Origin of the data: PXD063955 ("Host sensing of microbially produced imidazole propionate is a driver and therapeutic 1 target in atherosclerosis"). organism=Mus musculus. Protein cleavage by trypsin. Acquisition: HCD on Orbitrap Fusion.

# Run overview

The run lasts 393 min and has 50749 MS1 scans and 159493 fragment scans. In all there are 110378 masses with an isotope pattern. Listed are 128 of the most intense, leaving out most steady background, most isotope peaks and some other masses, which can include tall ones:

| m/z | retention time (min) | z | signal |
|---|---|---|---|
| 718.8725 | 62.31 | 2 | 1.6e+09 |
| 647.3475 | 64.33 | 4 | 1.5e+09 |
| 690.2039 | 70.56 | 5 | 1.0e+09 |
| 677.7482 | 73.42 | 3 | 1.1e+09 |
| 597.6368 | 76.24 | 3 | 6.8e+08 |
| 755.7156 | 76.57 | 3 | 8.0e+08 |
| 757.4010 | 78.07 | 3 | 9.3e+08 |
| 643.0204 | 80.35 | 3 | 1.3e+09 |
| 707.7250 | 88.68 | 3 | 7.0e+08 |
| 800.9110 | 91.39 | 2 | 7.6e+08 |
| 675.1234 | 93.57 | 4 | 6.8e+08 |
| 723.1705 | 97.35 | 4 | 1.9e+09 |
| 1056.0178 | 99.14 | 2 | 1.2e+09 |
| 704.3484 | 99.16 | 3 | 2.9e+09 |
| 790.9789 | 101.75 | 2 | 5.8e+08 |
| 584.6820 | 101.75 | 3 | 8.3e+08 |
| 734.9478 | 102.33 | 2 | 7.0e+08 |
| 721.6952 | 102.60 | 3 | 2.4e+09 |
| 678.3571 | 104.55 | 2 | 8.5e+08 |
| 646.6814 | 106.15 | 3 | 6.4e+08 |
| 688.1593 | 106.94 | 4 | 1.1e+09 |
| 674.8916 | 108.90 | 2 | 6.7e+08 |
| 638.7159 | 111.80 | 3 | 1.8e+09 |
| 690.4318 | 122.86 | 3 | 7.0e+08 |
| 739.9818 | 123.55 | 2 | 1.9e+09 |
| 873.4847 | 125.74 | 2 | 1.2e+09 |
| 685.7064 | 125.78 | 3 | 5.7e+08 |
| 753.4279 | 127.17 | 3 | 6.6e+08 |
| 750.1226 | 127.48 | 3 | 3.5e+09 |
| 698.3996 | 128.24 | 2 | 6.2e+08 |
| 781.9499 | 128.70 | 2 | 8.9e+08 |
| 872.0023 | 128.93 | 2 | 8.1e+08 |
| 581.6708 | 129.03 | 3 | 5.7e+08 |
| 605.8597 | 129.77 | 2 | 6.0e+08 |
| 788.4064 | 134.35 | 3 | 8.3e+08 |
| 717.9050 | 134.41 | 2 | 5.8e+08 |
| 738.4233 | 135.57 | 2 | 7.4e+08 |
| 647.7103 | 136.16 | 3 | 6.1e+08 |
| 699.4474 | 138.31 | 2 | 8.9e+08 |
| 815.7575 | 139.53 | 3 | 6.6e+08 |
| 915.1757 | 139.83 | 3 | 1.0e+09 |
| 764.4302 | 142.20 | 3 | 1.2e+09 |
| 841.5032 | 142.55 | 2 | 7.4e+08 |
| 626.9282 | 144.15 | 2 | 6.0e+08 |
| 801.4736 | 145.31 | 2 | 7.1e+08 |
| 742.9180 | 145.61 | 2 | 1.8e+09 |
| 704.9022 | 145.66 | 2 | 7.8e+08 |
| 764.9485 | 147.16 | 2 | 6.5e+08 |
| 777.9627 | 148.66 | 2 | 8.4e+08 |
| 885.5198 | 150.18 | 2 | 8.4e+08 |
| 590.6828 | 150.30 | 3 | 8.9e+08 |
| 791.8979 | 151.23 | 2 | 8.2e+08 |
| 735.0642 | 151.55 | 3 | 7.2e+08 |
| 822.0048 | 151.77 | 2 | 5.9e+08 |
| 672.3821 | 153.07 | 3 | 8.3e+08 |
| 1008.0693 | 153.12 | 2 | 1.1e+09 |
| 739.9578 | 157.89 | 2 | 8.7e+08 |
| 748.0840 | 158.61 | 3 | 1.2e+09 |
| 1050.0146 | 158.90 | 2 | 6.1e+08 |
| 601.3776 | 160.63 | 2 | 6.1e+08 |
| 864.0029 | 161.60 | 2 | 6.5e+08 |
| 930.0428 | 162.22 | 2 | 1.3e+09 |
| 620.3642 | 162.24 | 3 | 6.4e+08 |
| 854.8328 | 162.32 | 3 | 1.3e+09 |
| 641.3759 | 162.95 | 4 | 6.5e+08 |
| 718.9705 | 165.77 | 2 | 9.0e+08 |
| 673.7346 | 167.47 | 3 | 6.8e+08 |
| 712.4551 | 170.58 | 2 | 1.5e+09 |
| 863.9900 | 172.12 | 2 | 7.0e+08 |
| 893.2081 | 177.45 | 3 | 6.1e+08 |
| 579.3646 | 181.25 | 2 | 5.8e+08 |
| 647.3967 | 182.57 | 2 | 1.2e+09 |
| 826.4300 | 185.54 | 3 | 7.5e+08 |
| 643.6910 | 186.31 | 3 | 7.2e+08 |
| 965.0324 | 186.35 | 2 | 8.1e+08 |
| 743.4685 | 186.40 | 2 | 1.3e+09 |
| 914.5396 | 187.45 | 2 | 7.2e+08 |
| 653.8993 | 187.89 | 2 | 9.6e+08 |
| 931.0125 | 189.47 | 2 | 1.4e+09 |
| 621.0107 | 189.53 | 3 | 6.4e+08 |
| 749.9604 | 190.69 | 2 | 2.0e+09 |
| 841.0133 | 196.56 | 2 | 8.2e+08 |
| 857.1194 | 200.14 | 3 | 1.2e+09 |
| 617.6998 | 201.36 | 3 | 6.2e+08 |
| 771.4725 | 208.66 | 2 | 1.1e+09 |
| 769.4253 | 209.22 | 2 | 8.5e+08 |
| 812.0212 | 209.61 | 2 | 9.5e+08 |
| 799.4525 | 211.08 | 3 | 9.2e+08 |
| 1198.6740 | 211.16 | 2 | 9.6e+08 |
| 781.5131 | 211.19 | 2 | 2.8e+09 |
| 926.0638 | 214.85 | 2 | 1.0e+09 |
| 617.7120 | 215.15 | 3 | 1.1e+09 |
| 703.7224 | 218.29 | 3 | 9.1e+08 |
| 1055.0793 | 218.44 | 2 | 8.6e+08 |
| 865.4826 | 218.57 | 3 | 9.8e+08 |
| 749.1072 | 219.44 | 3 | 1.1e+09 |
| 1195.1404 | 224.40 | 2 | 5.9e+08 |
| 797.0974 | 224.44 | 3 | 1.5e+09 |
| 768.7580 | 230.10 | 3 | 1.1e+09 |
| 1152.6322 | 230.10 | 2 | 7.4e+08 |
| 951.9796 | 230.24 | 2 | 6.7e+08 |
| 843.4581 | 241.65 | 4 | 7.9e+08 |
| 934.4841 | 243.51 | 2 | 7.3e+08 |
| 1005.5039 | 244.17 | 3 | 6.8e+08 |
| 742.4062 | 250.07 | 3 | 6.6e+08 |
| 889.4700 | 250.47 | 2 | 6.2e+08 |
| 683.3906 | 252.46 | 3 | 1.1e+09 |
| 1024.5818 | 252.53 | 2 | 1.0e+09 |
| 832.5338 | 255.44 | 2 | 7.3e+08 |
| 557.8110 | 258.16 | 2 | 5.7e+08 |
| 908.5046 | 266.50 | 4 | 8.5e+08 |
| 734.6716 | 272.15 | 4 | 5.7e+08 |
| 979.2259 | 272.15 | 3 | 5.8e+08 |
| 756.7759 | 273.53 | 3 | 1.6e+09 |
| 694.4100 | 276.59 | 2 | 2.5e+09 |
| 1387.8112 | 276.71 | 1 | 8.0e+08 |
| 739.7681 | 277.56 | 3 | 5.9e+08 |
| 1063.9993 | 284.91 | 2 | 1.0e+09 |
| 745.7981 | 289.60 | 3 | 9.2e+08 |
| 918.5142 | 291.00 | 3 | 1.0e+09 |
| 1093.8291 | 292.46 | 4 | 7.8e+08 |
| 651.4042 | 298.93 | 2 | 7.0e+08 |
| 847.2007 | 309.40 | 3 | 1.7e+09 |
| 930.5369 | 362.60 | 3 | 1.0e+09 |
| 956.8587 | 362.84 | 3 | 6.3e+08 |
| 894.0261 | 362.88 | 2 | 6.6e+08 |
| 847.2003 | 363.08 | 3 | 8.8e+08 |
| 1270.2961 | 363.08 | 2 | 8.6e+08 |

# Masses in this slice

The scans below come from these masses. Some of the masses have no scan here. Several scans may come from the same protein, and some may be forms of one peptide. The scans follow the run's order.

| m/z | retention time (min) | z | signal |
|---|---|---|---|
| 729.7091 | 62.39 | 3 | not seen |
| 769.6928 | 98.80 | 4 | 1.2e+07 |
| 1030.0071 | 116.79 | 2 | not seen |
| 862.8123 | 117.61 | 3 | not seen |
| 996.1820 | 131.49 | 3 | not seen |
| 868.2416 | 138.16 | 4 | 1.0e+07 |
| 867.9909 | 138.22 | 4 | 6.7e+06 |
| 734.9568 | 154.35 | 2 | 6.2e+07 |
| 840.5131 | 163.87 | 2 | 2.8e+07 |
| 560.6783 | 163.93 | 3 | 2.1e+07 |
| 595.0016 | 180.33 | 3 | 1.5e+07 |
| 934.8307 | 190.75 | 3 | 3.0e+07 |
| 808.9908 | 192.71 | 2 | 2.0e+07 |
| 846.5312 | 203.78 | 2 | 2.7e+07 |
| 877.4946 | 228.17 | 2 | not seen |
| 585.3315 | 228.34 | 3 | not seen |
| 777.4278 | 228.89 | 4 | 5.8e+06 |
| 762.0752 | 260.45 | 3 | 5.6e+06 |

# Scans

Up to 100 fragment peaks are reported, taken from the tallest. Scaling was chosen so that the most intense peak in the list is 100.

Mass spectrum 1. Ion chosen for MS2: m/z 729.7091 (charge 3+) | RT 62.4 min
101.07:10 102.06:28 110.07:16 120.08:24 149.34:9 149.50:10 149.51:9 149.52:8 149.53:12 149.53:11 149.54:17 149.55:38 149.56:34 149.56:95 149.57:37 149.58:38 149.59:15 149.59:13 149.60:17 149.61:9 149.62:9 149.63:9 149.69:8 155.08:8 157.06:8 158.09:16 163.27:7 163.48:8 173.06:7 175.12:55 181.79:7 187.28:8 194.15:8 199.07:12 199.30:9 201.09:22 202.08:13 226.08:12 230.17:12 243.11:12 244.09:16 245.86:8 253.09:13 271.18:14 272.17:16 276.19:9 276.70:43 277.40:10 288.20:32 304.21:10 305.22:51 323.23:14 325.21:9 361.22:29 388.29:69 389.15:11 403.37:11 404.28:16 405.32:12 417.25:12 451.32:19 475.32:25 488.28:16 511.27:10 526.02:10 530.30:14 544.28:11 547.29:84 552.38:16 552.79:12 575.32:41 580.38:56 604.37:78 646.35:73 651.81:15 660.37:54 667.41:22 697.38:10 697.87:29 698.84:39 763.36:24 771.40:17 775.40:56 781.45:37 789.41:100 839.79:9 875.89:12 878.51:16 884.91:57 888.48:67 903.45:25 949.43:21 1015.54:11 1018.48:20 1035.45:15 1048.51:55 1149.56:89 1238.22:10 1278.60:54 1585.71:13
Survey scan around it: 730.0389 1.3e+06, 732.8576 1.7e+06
Peaks accounted for: 101.07 (immonium Q), 102.06 (immonium E), 120.08 (immonium F), 158.09 (y1-NH3), 175.12 (y1), 305.22 (intact tag), 325.21 (b3-H2O 2+), 361.22 (y3), 389.15 (internal-C[+57.0215]VE), 405.32 (a1), 511.27 (b6-NH3 2+), 547.29 (y5), 552.38 (a2), 580.38 (b2), 660.37 (y6), 667.41 (b3), 771.40 (y7-H2O), 781.45 (b4), 789.41 (y7), 888.48 (y8), 1048.51 (y9), 1149.56 (y10), 1278.60 (y11)
ID: K[+304.2071]FSNQETC[+57.0215]VEIGESVR
Match probability: 0.98

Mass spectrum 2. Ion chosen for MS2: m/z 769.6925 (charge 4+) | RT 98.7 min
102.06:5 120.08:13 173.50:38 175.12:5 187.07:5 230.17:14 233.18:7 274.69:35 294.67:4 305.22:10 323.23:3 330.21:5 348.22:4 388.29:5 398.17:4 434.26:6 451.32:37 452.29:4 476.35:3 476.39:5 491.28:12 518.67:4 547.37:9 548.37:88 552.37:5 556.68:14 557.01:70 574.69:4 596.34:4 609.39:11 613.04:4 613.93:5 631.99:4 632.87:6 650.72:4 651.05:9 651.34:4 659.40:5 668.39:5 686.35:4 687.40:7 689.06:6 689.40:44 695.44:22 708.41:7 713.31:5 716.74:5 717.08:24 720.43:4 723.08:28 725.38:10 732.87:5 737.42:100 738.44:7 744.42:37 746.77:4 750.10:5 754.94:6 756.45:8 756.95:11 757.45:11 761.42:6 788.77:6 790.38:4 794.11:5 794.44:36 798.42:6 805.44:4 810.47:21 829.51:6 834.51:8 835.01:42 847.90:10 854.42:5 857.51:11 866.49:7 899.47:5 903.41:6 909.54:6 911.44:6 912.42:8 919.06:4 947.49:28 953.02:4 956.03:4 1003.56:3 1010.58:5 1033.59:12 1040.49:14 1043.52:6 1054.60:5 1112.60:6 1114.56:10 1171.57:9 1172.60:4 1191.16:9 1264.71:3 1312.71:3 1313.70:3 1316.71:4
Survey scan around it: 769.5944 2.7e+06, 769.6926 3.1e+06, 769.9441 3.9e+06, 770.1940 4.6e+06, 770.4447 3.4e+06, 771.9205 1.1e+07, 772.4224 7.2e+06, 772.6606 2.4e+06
Peaks accounted for: 102.06 (immonium E), 120.08 (immonium F), 274.69 (y2 2+), 305.22 (intact tag), 348.22 (y3 2+), 398.17 (internal-DPAN), 451.32 (y1), 518.67 (b6 3+), 548.37 (y2), 557.01 (b7 3+), 613.04 (b9 3+), 613.93 (b3 2+), 651.05 (b10 3+), 689.40 (b11 3+), 695.44 (y3), 723.08 (b12 3+), 761.42 (y15 3+), 794.44 (b14 3+), 810.47 (y4), 835.01 (b7 2+), 909.54 (y5), 919.06 (b9 2+), 1010.58 (y6), 1033.59 (b11 2+), 1191.16 (b14 2+), 1264.71 (b15 2+)
ID: [+304.2071]-GK[+304.2071]K[+304.2071]PTEDPANDTVDFPK[+304.2071]
Match probability: 0.99

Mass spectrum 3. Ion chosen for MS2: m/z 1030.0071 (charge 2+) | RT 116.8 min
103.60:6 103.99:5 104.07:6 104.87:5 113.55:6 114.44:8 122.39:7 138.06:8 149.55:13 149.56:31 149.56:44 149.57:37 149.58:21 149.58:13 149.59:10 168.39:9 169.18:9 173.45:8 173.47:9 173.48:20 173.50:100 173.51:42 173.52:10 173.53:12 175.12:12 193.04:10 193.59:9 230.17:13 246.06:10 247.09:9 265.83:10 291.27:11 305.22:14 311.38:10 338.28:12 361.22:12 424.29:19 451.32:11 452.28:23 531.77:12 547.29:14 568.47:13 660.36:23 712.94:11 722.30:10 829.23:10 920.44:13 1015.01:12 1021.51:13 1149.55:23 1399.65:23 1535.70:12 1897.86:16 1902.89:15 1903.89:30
Compared with scan 1, this peptide measures about 128.11 Da lighter. The peaks in common include that scan's y1, y3, y5, y6 and y10. Shifted by that mass: scan 1's b2 to 452.28 (b1 here).
Peaks accounted for: 175.12 (y1), 305.22 (intact tag), 361.22 (y3), 424.29 (a1), 452.28 (b1), 547.29 (y5), 660.36 (y6), 1149.55 (y10), 1399.65 (b9)
ID: [+304.2071]-FSNQETC[+57.0215]VEIGESVR
Match probability: 0.90

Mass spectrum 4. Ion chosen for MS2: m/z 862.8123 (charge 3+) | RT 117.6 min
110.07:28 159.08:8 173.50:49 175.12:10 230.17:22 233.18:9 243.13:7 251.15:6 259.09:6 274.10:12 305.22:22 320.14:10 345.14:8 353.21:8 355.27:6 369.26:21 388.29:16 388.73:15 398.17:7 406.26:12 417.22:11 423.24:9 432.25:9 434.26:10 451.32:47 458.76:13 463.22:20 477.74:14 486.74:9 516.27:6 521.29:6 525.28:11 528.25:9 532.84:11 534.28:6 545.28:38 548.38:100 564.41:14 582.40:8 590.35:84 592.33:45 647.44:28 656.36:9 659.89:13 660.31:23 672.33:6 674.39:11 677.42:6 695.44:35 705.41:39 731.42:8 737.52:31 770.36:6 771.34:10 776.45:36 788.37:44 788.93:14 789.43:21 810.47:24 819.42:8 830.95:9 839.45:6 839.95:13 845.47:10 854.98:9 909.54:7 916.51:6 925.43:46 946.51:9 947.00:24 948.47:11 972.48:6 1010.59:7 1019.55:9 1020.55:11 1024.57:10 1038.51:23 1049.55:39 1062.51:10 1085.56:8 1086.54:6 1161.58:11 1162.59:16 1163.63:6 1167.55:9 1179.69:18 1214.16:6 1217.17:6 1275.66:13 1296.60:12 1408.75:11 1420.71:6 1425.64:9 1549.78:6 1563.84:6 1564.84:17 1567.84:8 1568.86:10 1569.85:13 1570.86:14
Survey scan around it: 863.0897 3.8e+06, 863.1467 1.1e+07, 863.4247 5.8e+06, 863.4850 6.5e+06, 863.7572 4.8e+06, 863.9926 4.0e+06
Compared with scan 2, this peptide measures about 489.33 Da lighter. Shared peaks include that scan's y1, y2, y3, y4, y5 and y6. Moved by the same mass, divided by the ion's charge: that scan's b3 2+ to 369.26 (b1 2+ here), b7 2+ to 590.35 (b5 2+ here), b9 2+ to 674.39 (b7 2+ here), b11 2+ to 788.93 (b9 2+ here), b14 2+ to 946.51 (b12 2+ here).
Peaks accounted for: 305.22 (intact tag), 369.26 (b1 2+), 398.17 (internal-DPAN), 451.32 (y1), 532.84 (b4 2+), 548.38 (y2), 590.35 (b5 2+), 674.39 (b7 2+), 695.44 (y3), 731.42 (b8 2+), 737.52 (b1), 788.93 (b9 2+), 789.43 (b9 2+ isotope), 810.47 (y4), 830.95 (b10-NH3 2+), 839.45 (b10 2+), 909.54 (y5), 946.51 (b12 2+), 1010.59 (y6), 1179.69 (b5)
ID: [+304.2071]-K[+304.2071]PTEDPANDTVDFPK[+304.2071]
Match probability: 0.99
Probably co-isolated: [+304.2071]-ESALASADLEEELHQDQGQGR, charge 3, m/z 863.09; its peaks: 175.12 (y1), 417.22 (y4), 521.29 (b2), 545.28 (y5), 592.33 (b3), 660.31 (y6), 705.41 (b4), 776.45 (b5), 788.37 (y7), 925.43 (y8), 1038.51 (y9), 1049.55 (b8), 1167.55 (y10), 1296.60 (y11), 1420.71 (b11), 1425.64 (y12)

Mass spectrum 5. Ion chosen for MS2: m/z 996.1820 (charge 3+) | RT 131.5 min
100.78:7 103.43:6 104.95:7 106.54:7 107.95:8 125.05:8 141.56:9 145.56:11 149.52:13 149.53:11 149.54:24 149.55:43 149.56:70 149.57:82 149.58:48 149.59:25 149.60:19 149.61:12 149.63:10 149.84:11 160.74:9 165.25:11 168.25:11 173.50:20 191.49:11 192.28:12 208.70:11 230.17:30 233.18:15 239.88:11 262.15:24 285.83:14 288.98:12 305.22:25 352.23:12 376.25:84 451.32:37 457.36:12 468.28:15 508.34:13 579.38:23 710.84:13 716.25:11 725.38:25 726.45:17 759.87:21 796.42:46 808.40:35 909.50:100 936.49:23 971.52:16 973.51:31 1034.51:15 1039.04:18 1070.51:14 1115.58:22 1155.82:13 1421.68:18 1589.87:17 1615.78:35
Peaks accounted for: 305.22 (intact tag), 451.32 (y1), 468.28 (b1), 579.38 (y3), 725.38 (b3), 726.45 (y4), 796.42 (b4), 909.50 (b5), 971.52 (b16 2+), 973.51 (y6), 1039.04 (y18 2+), 1115.58 (y8)
ID: [+304.2071]-YQEALPTVANSTGPHAASC[+57.0215]FGAK[+304.2071] at M+1
Match probability: 0.85
Could also be: [+304.2071]-YQEALPTVAN[+0.9840]STGPHAASC[+57.0215]FGAK[+304.2071] (confidence 0.05)
Either deamidation, or the instrument picked a heavier isotope.

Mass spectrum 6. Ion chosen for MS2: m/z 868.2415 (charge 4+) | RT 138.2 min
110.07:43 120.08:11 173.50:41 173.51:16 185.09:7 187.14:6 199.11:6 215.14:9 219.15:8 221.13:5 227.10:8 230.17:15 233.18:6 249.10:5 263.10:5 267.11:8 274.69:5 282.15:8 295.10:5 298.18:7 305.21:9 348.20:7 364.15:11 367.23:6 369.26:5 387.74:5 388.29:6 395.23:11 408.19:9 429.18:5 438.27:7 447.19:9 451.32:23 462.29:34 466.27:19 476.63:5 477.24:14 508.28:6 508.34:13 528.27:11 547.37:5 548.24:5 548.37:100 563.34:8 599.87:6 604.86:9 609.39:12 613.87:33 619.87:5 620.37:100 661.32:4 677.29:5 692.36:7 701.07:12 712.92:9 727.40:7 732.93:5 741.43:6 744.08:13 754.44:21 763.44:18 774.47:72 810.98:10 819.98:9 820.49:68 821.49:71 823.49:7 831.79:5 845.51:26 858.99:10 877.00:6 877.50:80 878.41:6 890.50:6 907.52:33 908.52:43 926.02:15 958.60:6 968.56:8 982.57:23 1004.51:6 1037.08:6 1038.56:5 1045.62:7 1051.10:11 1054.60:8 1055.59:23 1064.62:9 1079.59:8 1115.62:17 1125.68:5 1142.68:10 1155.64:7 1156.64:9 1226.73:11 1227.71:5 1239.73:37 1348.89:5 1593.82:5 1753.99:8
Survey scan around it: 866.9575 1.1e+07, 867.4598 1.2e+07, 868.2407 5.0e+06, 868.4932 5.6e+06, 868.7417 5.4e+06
Peaks accounted for: 110.07 (immonium H), 185.09 (internal-PS), 187.14 (internal-TI-CO), 199.11 (internal-TP), 215.14 (internal-TI), 227.10 (internal-EP), 249.10 (internal-HE-H2O), 267.11 (internal-HE), 274.69 (y2 2+), 282.15 (internal-PPS), 298.18 (internal-PSL), 305.21 (intact tag), 348.20 (internal-PIH), 369.26 (b1 2+), 387.74 (y4 2+), 395.23 (internal-PPSL), 451.32 (y1), 462.29 (b3 2+), 466.27 (internal-PPSLA), 477.24 (internal-PIHE), 528.27 (internal-PTTID), 548.37 (y2), 563.34 (b5 2+), 604.86 (b6-H2O 2+), 613.87 (b6 2+), 620.37 (y9 2+), 701.07 (b14 3+), 712.92 (b8 2+), 744.08 (b15 3+), 754.44 (b9-H2O 2+), 763.44 (b9 2+), 774.47 (y4), 810.98 (b10-H2O 2+), 819.98 (b10 2+), 820.49 (b10 2+ isotope), 845.51 (y5), 877.50 (b11 2+), 926.02 (b12 2+), 958.60 (y6), 982.57 (b13 2+), 1045.62 (y7), 1051.10 (b14 2+), 1115.62 (b15 2+), 1125.68 (b5), 1142.68 (y8), 1226.73 (b6), 1239.73 (y9), 1753.99 (b11)
ID: [+304.2071]-K[+304.2071]ADTTTPTTIDPIHEPPSLAPEPK[+304.2071] at M+1
Match probability: 0.99

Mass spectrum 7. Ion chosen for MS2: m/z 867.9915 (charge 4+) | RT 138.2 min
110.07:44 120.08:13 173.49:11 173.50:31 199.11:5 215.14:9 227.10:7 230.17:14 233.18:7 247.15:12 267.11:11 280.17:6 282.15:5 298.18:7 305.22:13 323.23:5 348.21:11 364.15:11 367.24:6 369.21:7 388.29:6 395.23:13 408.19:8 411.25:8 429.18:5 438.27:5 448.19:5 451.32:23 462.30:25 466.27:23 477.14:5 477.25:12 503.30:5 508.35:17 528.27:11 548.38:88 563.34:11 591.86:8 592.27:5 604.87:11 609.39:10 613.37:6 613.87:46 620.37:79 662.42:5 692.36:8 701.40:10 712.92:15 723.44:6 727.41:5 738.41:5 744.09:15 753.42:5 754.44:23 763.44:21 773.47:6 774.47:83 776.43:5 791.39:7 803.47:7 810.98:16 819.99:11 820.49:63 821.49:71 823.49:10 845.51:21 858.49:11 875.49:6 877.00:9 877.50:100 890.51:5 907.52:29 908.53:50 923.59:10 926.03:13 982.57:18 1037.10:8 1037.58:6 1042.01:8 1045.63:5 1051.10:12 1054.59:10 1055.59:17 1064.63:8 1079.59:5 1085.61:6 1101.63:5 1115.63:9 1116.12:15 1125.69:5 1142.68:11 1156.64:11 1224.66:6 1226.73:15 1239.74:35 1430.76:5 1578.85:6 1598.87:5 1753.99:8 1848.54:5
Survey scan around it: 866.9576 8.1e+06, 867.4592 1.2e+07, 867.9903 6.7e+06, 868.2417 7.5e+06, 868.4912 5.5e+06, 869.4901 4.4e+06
Peaks accounted for: 110.07 (immonium H), 199.11 (internal-TP), 215.14 (internal-TI), 227.10 (internal-EP), 267.11 (internal-HE), 280.17 (internal-PSL-H2O), 282.15 (internal-PPS), 298.18 (internal-PSL), 305.22 (intact tag), 348.21 (internal-PIH), 369.21 (internal-PSLA), 395.23 (internal-PPSL), 451.32 (y1), 462.30 (b3 2+), 466.27 (internal-PPSLA), 477.25 (internal-PIHE), 528.27 (internal-PTTID), 548.38 (y2), 563.34 (b5 2+), 604.87 (b6-H2O 2+), 613.87 (b6 2+), 620.37 (y9 2+), 712.92 (b8 2+), 744.09 (b15 3+), 753.42 (y11 2+), 754.44 (b9-H2O 2+), 763.44 (b9 2+), 774.47 (y4), 776.43 (b16 3+), 810.98 (b10-H2O 2+), 819.99 (b10 2+), 845.51 (y5), 858.49 (y13 2+), 875.49 (b19 3+), 877.50 (b11 2+), 923.59 (b3), 926.03 (b12 2+), 982.57 (b13 2+), 1045.63 (y7), 1051.10 (b14 2+), 1115.63 (b15 2+), 1116.12 (b15 2+ isotope), 1125.69 (b5), 1142.68 (y8), 1226.73 (b6), 1239.74 (y9), 1753.99 (b11)
ID: [+304.2071]-K[+304.2071]ADTTTPTTIDPIHEPPSLAPEPK[+304.2071]
Match probability: 0.99

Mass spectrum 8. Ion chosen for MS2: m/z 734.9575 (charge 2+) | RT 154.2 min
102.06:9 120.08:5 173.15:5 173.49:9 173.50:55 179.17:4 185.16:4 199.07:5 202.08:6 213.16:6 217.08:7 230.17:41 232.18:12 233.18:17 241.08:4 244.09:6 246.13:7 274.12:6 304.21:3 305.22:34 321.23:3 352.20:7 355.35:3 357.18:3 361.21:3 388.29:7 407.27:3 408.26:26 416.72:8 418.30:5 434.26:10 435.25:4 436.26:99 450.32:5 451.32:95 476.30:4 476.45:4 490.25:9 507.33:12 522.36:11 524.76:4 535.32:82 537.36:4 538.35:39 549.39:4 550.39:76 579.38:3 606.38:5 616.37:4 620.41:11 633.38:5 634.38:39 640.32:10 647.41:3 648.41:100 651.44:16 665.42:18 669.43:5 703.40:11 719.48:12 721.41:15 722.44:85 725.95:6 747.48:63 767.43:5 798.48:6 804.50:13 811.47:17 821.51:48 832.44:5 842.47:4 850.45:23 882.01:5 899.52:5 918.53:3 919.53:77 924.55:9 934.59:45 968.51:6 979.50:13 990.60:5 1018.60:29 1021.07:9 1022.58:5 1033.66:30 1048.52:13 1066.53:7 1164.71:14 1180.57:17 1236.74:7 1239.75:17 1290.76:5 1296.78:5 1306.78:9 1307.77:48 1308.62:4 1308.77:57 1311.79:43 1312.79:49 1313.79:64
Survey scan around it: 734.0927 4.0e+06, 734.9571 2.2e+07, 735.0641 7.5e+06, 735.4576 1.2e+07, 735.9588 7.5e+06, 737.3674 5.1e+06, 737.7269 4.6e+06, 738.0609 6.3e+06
Peaks accounted for: 185.16 (internal-VL-CO), 213.16 (internal-VL), 305.22 (intact tag), 408.26 (a1), 436.26 (b1), 451.32 (y1), 507.33 (a2), 535.32 (b2), 550.39 (y2), 620.41 (a3), 647.41 (y3-H2O), 648.41 (b3), 665.42 (y3), 719.48 (a4), 722.44 (y4), 725.95 (prec-H2O 2+), 747.48 (b4), 804.50 (b5), 821.51 (y5), 919.53 (b6), 934.59 (y6), 990.60 (a7), 1018.60 (b7), 1033.66 (y7)
ID: [+304.2071]-MVLVGDVK[+304.2071]
Match probability: 0.99
Probably co-isolated: [+304.2071]-ETVSEESNVLC[+57.0215]LSK[+304.2071], charge 3, m/z 735.06; its peaks: 538.35 (y2), 634.38 (b3), 651.44 (y3), 721.41 (b4), 811.47 (y4), 850.45 (b5), 924.55 (y5), 979.50 (b6), 1066.53 (b7), 1180.57 (b8)

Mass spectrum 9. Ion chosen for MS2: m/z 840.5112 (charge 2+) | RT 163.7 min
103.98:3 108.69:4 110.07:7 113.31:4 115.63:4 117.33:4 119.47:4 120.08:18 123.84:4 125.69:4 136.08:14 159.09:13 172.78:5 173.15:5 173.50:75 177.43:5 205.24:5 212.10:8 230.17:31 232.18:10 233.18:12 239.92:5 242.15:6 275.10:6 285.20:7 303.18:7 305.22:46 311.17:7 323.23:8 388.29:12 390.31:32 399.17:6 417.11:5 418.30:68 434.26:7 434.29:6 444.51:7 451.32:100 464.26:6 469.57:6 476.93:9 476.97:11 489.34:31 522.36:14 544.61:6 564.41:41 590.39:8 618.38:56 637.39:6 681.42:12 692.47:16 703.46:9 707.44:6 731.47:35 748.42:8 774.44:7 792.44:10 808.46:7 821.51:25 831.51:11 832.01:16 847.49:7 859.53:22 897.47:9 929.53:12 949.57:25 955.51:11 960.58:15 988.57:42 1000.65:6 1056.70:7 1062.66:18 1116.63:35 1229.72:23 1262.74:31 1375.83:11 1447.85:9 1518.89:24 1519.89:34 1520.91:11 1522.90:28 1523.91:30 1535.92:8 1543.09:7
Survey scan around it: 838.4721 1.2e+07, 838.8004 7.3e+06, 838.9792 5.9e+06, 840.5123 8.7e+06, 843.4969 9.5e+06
Peaks accounted for: 242.15 (internal-LQ), 305.22 (intact tag), 390.31 (a1), 418.30 (b1), 434.29 (y1-NH3), 451.32 (y1), 489.34 (b2), 564.41 (y2), 590.39 (a3), 618.38 (b3), 692.47 (y3), 731.47 (b4), 821.51 (y4), 831.51 (prec-H2O 2+), 832.01 (prec-NH3 2+), 859.53 (b5), 949.57 (y5), 960.58 (a6), 988.57 (b6), 1062.66 (y6), 1116.63 (b7), 1229.72 (b8), 1262.74 (y8)
ID: [+304.2071]-LAELQEQLK[+304.2071]
Match probability: 0.99

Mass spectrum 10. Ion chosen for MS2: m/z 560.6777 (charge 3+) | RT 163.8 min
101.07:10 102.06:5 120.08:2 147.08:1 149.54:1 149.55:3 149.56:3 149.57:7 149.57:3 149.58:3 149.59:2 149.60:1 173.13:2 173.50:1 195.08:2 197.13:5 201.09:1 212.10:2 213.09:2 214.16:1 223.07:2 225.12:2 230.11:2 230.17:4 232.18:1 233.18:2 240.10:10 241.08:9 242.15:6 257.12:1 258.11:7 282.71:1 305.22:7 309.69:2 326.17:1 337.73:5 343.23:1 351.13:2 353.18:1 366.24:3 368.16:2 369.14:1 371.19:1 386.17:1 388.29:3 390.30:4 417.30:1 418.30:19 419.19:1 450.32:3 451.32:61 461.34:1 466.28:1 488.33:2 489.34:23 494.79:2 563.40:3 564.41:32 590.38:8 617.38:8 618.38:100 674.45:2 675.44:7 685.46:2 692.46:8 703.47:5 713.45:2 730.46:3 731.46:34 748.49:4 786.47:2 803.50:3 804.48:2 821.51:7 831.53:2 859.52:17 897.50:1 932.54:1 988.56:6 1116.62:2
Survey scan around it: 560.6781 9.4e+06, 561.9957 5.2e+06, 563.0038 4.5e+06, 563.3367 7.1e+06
The same neutral mass as scan 9, in a different charge state and at about the same time. Recurring here: scan 9's b4, b5, b6, b7, y1, y2, y3 and y4.
Peaks accounted for: 101.07 (immonium Q), 102.06 (immonium E), 201.09 (internal-AE), 214.16 (internal-LQ-CO), 230.11 (internal-QE-CO), 240.10 (internal-QE-H2O), 242.15 (internal-LQ), 258.11 (internal-QE), 282.71 (y2 2+), 305.22 (intact tag), 353.18 (internal-ELQ-H2O), 368.16 (internal-QEQ-H2O), 371.19 (internal-ELQ), 386.17 (internal-QEQ), 390.30 (a1), 418.30 (b1), 451.32 (y1), 461.34 (a2), 466.28 (y5-H2O 2+), 489.34 (b2), 564.41 (y2), 590.38 (a3), 618.38 (b3), 674.45 (y3-H2O), 675.44 (y3-NH3), 692.46 (y3), 703.47 (a4), 713.45 (b4-H2O), 731.46 (b4), 803.50 (y4-H2O), 804.48 (y4-NH3), 821.51 (y4), 831.53 (a5), 859.52 (b5), 932.54 (y5-NH3), 988.56 (b6), 1116.62 (b7)
ID: [+304.2071]-LAELQEQLK[+304.2071]
Match probability: 0.99

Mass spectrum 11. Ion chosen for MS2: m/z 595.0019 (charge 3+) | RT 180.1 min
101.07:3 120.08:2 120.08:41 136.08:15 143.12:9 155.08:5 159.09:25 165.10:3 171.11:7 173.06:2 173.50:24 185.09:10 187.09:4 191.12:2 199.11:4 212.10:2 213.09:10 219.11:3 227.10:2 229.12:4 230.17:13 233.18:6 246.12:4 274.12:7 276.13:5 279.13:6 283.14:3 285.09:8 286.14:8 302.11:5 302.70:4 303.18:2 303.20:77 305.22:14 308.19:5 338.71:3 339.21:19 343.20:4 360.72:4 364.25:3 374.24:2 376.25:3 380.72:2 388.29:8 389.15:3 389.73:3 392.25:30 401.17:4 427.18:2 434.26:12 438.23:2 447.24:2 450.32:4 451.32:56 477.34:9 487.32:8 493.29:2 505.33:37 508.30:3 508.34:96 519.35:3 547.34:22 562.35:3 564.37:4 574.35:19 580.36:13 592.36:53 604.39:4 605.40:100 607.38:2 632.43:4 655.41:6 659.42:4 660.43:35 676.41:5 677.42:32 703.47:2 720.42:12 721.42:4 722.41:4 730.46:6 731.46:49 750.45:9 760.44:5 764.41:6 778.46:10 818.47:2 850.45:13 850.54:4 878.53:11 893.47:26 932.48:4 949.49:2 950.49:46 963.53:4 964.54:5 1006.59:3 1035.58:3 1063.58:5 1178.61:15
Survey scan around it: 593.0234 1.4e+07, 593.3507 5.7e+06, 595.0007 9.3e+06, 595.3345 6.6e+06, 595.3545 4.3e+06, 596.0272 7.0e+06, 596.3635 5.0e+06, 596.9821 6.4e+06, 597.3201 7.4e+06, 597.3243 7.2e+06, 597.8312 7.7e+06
Peaks accounted for: 143.12 (internal-GL-CO), 155.08 (internal-PG), 159.09 (immonium W), 171.11 (internal-GL), 173.06 (internal-DG), 185.09 (internal-DP-CO), 213.09 (internal-DP), 229.12 (internal-LD), 246.12 (internal-SW-CO), 274.12 (internal-SW), 286.14 (internal-DGL), 302.11 (internal-WD), 303.20 (y3 2+), 305.22 (intact tag), 360.72 (y4 2+), 364.25 (a1), 389.15 (internal-SWD), 392.25 (b1), 401.17 (internal-DGLD), 451.32 (y1), 477.34 (a2), 487.32 (b2-H2O), 505.33 (b2), 508.34 (y2), 564.37 (a3), 574.35 (b3-H2O), 592.36 (b3), 605.40 (y3), 720.42 (y4), 760.44 (b4-H2O), 893.47 (b5), 932.48 (b6-H2O), 950.49 (b6), 1035.58 (a7), 1063.58 (b7), 1178.61 (b8)
ID: [+304.2071]-SISWDGLDPGK[+304.2071]
Match probability: 0.99

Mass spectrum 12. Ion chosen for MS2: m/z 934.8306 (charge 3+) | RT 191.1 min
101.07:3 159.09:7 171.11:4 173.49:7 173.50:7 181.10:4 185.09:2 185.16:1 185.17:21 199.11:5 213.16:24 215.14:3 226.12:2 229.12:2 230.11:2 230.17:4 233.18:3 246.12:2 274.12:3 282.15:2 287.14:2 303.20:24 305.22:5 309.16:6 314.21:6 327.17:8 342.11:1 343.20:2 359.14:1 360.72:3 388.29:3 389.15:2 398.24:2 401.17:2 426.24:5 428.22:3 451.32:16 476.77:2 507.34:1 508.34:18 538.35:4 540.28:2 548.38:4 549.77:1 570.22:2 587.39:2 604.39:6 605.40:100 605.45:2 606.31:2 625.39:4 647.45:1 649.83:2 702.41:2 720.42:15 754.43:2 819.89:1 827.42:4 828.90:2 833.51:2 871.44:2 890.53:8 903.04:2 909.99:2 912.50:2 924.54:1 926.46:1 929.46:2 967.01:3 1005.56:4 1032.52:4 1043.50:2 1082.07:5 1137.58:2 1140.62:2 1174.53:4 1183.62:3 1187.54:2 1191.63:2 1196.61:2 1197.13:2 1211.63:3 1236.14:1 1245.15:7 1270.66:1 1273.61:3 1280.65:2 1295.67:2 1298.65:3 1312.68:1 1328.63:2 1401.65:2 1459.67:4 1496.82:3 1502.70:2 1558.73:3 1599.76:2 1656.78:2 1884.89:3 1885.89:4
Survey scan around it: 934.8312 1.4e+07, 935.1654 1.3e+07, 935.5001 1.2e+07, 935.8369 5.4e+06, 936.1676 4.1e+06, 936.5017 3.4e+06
Against scan 11, this peptide measures about 1019.49 Da heavier. Shared peaks include scan 11's y1, y2, y3, y3 2+, y4 and y4 2+.
Peaks accounted for: 101.07 (immonium Q), 159.09 (immonium W), 171.11 (internal-GL), 181.10 (internal-TP-H2O), 185.09 (internal-PS), 185.17 (a2), 199.11 (internal-TP), 213.16 (b2), 215.14 (internal-LT), 229.12 (internal-LD), 230.11 (internal-TQ), 246.12 (internal-SW-CO), 274.12 (internal-SW), 303.20 (y3 2+), 305.22 (intact tag), 309.16 (internal-PTQ-H2O), 314.21 (b3), 327.17 (internal-PTQ), 359.14 (internal-WDG), 360.72 (y4 2+), 389.15 (internal-SWD), 401.17 (internal-DGLD), 426.24 (internal-PTQV), 428.22 (internal-TPTQ), 451.32 (y1), 508.34 (y2), 587.39 (y3-H2O), 605.40 (y3), 702.41 (y4-H2O), 720.42 (y4), 833.51 (y5), 890.53 (y6), 909.99 (y14 2+), 967.01 (y15 2+), 1005.56 (y7), 1032.52 (y16 2+), 1082.07 (y17 2+), 1137.58 (y18-NH3 2+), 1140.62 (b10), 1191.63 (y8), 1196.61 (y19 2+), 1236.14 (y20-H2O 2+), 1245.15 (y20 2+), 1295.67 (y21 2+)
ID: VLTPTQVMNRPSSISWDGLDPGK[+304.2071]
Match probability: 0.99

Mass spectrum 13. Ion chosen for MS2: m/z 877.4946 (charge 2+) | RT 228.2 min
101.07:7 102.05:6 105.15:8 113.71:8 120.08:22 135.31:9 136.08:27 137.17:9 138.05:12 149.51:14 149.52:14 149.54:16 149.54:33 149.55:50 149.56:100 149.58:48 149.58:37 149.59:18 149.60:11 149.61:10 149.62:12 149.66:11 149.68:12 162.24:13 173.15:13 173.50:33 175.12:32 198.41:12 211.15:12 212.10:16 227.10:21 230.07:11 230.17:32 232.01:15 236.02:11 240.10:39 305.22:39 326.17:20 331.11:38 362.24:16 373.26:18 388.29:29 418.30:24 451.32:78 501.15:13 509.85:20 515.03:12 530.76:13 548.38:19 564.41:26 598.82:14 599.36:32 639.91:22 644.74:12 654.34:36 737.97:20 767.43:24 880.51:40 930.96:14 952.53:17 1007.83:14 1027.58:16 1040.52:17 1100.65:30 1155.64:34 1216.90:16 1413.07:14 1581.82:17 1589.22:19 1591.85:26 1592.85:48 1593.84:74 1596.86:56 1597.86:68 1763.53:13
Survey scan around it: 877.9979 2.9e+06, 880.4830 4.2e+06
Peaks accounted for: 101.07 (immonium Q), 102.05 (immonium E), 120.08 (immonium F), 136.08 (immonium Y), 175.12 (y1), 305.22 (intact tag), 362.24 (b1), 373.26 (y3), 599.36 (y5), 654.34 (b3), 767.43 (b4), 880.51 (b5), 1027.58 (b6), 1100.65 (y9), 1155.64 (b7)
ID: [+304.2071]-GYELLFQPEVVR
Match probability: 0.99

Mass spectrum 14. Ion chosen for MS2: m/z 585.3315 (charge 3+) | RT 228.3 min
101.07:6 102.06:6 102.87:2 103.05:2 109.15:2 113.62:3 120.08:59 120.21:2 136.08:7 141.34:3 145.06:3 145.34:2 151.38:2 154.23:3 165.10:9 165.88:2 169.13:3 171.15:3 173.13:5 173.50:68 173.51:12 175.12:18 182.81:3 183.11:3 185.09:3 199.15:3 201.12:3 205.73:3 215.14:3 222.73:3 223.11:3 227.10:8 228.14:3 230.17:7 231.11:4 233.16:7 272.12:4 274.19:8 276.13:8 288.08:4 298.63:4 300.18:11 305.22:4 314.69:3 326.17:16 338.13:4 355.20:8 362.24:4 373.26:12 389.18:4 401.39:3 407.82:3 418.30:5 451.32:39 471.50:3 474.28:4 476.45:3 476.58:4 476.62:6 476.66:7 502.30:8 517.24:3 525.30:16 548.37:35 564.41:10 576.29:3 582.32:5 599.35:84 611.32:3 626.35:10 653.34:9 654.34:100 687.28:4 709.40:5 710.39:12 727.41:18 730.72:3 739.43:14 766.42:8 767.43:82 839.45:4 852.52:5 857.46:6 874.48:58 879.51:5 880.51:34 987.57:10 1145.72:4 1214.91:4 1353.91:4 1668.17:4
Same neutral mass as scan 13, at another charge and at about the same time. Recurring here: that scan's b1, b3, b4, b5, y1, y3 and y5.
Peaks accounted for: 101.07 (immonium Q), 102.06 (immonium E), 120.08 (immonium F), 136.08 (immonium Y), 171.15 (internal-VV-CO), 175.12 (y1), 199.15 (internal-VV), 227.10 (internal-PE), 274.19 (y2), 276.13 (internal-FQ), 300.18 (y5 2+), 305.22 (intact tag), 326.17 (internal-PEV), 355.20 (y6-H2O 2+), 362.24 (b1), 373.26 (y3), 502.30 (y4), 525.30 (b2), 582.32 (y5-NH3), 599.35 (y5), 626.35 (a3), 654.34 (b3), 709.40 (y6-H2O), 710.39 (y6-NH3), 727.41 (y6), 739.43 (a4), 767.43 (b4), 852.52 (a5), 857.46 (y7-NH3), 874.48 (y7), 880.51 (b5), 987.57 (y8)
ID: [+304.2071]-GYELLFQPEVVR
Match probability: 0.99

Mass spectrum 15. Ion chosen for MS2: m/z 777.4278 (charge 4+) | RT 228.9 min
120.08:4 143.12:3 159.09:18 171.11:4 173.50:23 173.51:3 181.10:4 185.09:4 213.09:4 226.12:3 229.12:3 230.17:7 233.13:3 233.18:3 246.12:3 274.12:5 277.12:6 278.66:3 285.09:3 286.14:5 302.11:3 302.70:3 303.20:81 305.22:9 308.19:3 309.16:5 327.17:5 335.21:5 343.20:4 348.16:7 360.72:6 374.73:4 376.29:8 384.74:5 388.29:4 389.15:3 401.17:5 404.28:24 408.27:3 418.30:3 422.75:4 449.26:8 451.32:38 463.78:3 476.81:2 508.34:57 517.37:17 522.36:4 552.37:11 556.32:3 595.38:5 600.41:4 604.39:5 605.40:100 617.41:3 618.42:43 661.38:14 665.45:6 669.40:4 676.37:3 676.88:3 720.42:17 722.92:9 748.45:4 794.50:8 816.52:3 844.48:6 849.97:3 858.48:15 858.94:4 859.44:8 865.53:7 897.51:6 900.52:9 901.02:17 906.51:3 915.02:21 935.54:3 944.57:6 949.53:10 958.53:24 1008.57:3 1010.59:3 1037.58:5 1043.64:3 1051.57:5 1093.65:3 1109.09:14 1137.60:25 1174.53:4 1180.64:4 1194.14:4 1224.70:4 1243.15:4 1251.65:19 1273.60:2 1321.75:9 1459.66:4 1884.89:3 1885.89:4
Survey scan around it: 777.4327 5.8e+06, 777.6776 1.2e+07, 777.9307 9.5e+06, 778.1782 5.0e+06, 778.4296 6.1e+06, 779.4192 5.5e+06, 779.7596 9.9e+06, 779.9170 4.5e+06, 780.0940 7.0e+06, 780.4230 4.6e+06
Compared with scan 12, the neutral mass is about 304.21 Da heavier. Shared peaks include that scan's y1, y2, y3, y3 2+, y4 and y4 2+. Moved by the same mass: that scan's b2 to 517.37, b3 to 618.42.
Peaks accounted for: 143.12 (internal-GL-CO), 159.09 (immonium W), 171.11 (internal-GL), 185.09 (internal-PS), 213.09 (internal-DP), 229.12 (internal-LD), 246.12 (internal-SW-CO), 274.12 (internal-SW), 286.14 (internal-DGL), 302.11 (internal-WD), 303.20 (y3 2+), 305.22 (intact tag), 309.16 (internal-PTQ-H2O), 327.17 (internal-PTQ), 360.72 (y4 2+), 376.29 (a1), 389.15 (internal-SWD), 401.17 (internal-DGLD), 404.28 (b1), 451.32 (y1), 508.34 (y2), 517.37 (b2), 600.41 (b3-H2O), 605.40 (y3), 618.42 (b3), 720.42 (y4), 722.92 (b10 2+), 816.52 (b5), 849.97 (b13-NH3 2+), 858.48 (b13 2+), 906.51 (b14-NH3 2+), 915.02 (b14 2+), 949.53 (b15-H2O 2+), 958.53 (b15 2+), 1043.64 (b7), 1051.57 (b16 2+), 1109.09 (b17 2+), 1137.60 (b18 2+), 1194.14 (b19 2+), 1243.15 (b20-NH3 2+), 1251.65 (b20 2+)
ID: [+304.2071]-VLTPTQVMNRPSSISWDGLDPGK[+304.2071]
Match probability: 0.99

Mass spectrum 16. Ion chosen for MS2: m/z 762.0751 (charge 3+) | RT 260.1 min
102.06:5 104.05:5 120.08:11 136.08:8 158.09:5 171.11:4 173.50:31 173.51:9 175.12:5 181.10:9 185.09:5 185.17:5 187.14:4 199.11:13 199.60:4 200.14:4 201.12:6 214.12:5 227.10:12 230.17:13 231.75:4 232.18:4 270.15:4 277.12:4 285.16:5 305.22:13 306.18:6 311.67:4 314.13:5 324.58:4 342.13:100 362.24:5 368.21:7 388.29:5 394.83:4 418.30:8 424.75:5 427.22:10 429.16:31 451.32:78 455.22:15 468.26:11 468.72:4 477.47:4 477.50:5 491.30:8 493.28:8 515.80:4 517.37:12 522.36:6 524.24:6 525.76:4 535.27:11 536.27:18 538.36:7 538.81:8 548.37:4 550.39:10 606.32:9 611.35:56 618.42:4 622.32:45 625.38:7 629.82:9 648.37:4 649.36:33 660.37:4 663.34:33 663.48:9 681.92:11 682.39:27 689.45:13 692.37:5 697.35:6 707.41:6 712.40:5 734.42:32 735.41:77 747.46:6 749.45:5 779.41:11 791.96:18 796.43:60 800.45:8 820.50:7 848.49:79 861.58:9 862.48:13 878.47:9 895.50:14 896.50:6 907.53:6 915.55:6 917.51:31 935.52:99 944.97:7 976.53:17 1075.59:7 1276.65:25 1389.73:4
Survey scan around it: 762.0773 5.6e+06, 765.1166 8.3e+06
Peaks accounted for: 102.06 (immonium E), 104.05 (immonium M), 185.09 (internal-SP), 199.11 (internal-PE-CO), 201.12 (internal-LS), 214.12 (internal-VN), 227.10 (internal-PE), 285.16 (internal-VNA), 305.22 (intact tag), 306.18 (y2 2+), 314.13 (internal-SPE), 342.13 (internal-PED), 362.24 (b1), 427.22 (internal-LSPE), 429.16 (internal-SPED), 451.32 (y1), 455.22 (internal-PEDL), 493.28 (b2), 611.35 (y2), 622.32 (b3), 682.39 (y3), 707.41 (a4), 735.41 (b4), 779.41 (y4-NH3), 796.43 (y4), 820.50 (a5), 848.49 (b5), 878.47 (y5-NH3), 895.50 (y5), 907.53 (a6), 917.51 (b6-H2O), 935.52 (b6), 1276.65 (b9), 1389.73 (b10)
ID: [+304.2071]-GMELLSPEDLVNAC[+57.0215]K[+304.2071]
Match probability: 0.99

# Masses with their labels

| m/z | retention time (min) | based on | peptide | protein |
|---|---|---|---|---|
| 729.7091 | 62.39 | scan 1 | K[+304.2071]FSNQETC[+57.0215]VEIGESVR | Prps1 |
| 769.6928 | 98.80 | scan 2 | [+304.2071]-GK[+304.2071]K[+304.2071]PTEDPANDTVDFPK[+304.2071] | Ctnnd1 |
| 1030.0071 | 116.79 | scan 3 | [+304.2071]-FSNQETC[+57.0215]VEIGESVR | Prps1 |
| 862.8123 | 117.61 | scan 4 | [+304.2071]-K[+304.2071]PTEDPANDTVDFPK[+304.2071] | Ctnnd1 |
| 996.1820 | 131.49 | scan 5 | [+304.2071]-YQEALPTVANSTGPHAASC[+57.0215]FGAK[+304.2071] at M+1 | Ctnnd1 |
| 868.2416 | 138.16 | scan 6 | [+304.2071]-K[+304.2071]ADTTTPTTIDPIHEPPSLAPEPK[+304.2071] at M+1 | Brd4 |
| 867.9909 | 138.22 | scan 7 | [+304.2071]-K[+304.2071]ADTTTPTTIDPIHEPPSLAPEPK[+304.2071] | Brd4 |
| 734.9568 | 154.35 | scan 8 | [+304.2071]-MVLVGDVK[+304.2071] | Prps1 (or a close relative) |
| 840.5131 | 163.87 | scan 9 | [+304.2071]-LAELQEQLK[+304.2071] | Brd4 (or a close relative) |
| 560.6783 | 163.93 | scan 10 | [+304.2071]-LAELQEQLK[+304.2071] | Brd4 (or a close relative) |
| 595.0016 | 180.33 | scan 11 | [+304.2071]-SISWDGLDPGK[+304.2071] | Pebp1 (or a close relative) |
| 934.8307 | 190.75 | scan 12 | VLTPTQVMNRPSSISWDGLDPGK[+304.2071] | Pebp1 |
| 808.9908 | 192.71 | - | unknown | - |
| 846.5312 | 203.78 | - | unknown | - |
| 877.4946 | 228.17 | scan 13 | [+304.2071]-GYELLFQPEVVR | Ctnnd1 |
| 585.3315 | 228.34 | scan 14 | [+304.2071]-GYELLFQPEVVR | Ctnnd1 |
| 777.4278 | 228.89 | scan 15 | [+304.2071]-VLTPTQVMNRPSSISWDGLDPGK[+304.2071] | Pebp1 |
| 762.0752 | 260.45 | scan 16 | [+304.2071]-GMELLSPEDLVNAC[+57.0215]K[+304.2071] | Vps36 |

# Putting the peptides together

- Scans 1, 3 and 8: 3 peptides of Ribose-phosphate pyrophosphokinase 1 (Prps1, Q9D7G0). These scans cover residues 34-49 and 205-212 of its 318 residues. 1 of the peptides could also come from a close relative.
- Scans 2, 4, 5, 13 and 14: 4 peptides of Catenin delta-1 (Ctnnd1, P30999). These scans cover residues 600-622, 632-648 and 655-666 of its 938 residues.
- Scans 6, 7, 9 and 10: 2 peptides of Bromodomain-containing protein 4 (Brd4, Q9ESU6). These scans cover residues 292-315 and 512-520 of its 1400 residues. 1 of the peptides could also come from a close relative.
- Scans 11, 12 and 15: 2 peptides of Phosphatidylethanolamine-binding protein 1 (Pebp1, P70296). These scans cover residues 40-62 of its 187 residues. 1 of the peptides could also come from a close relative.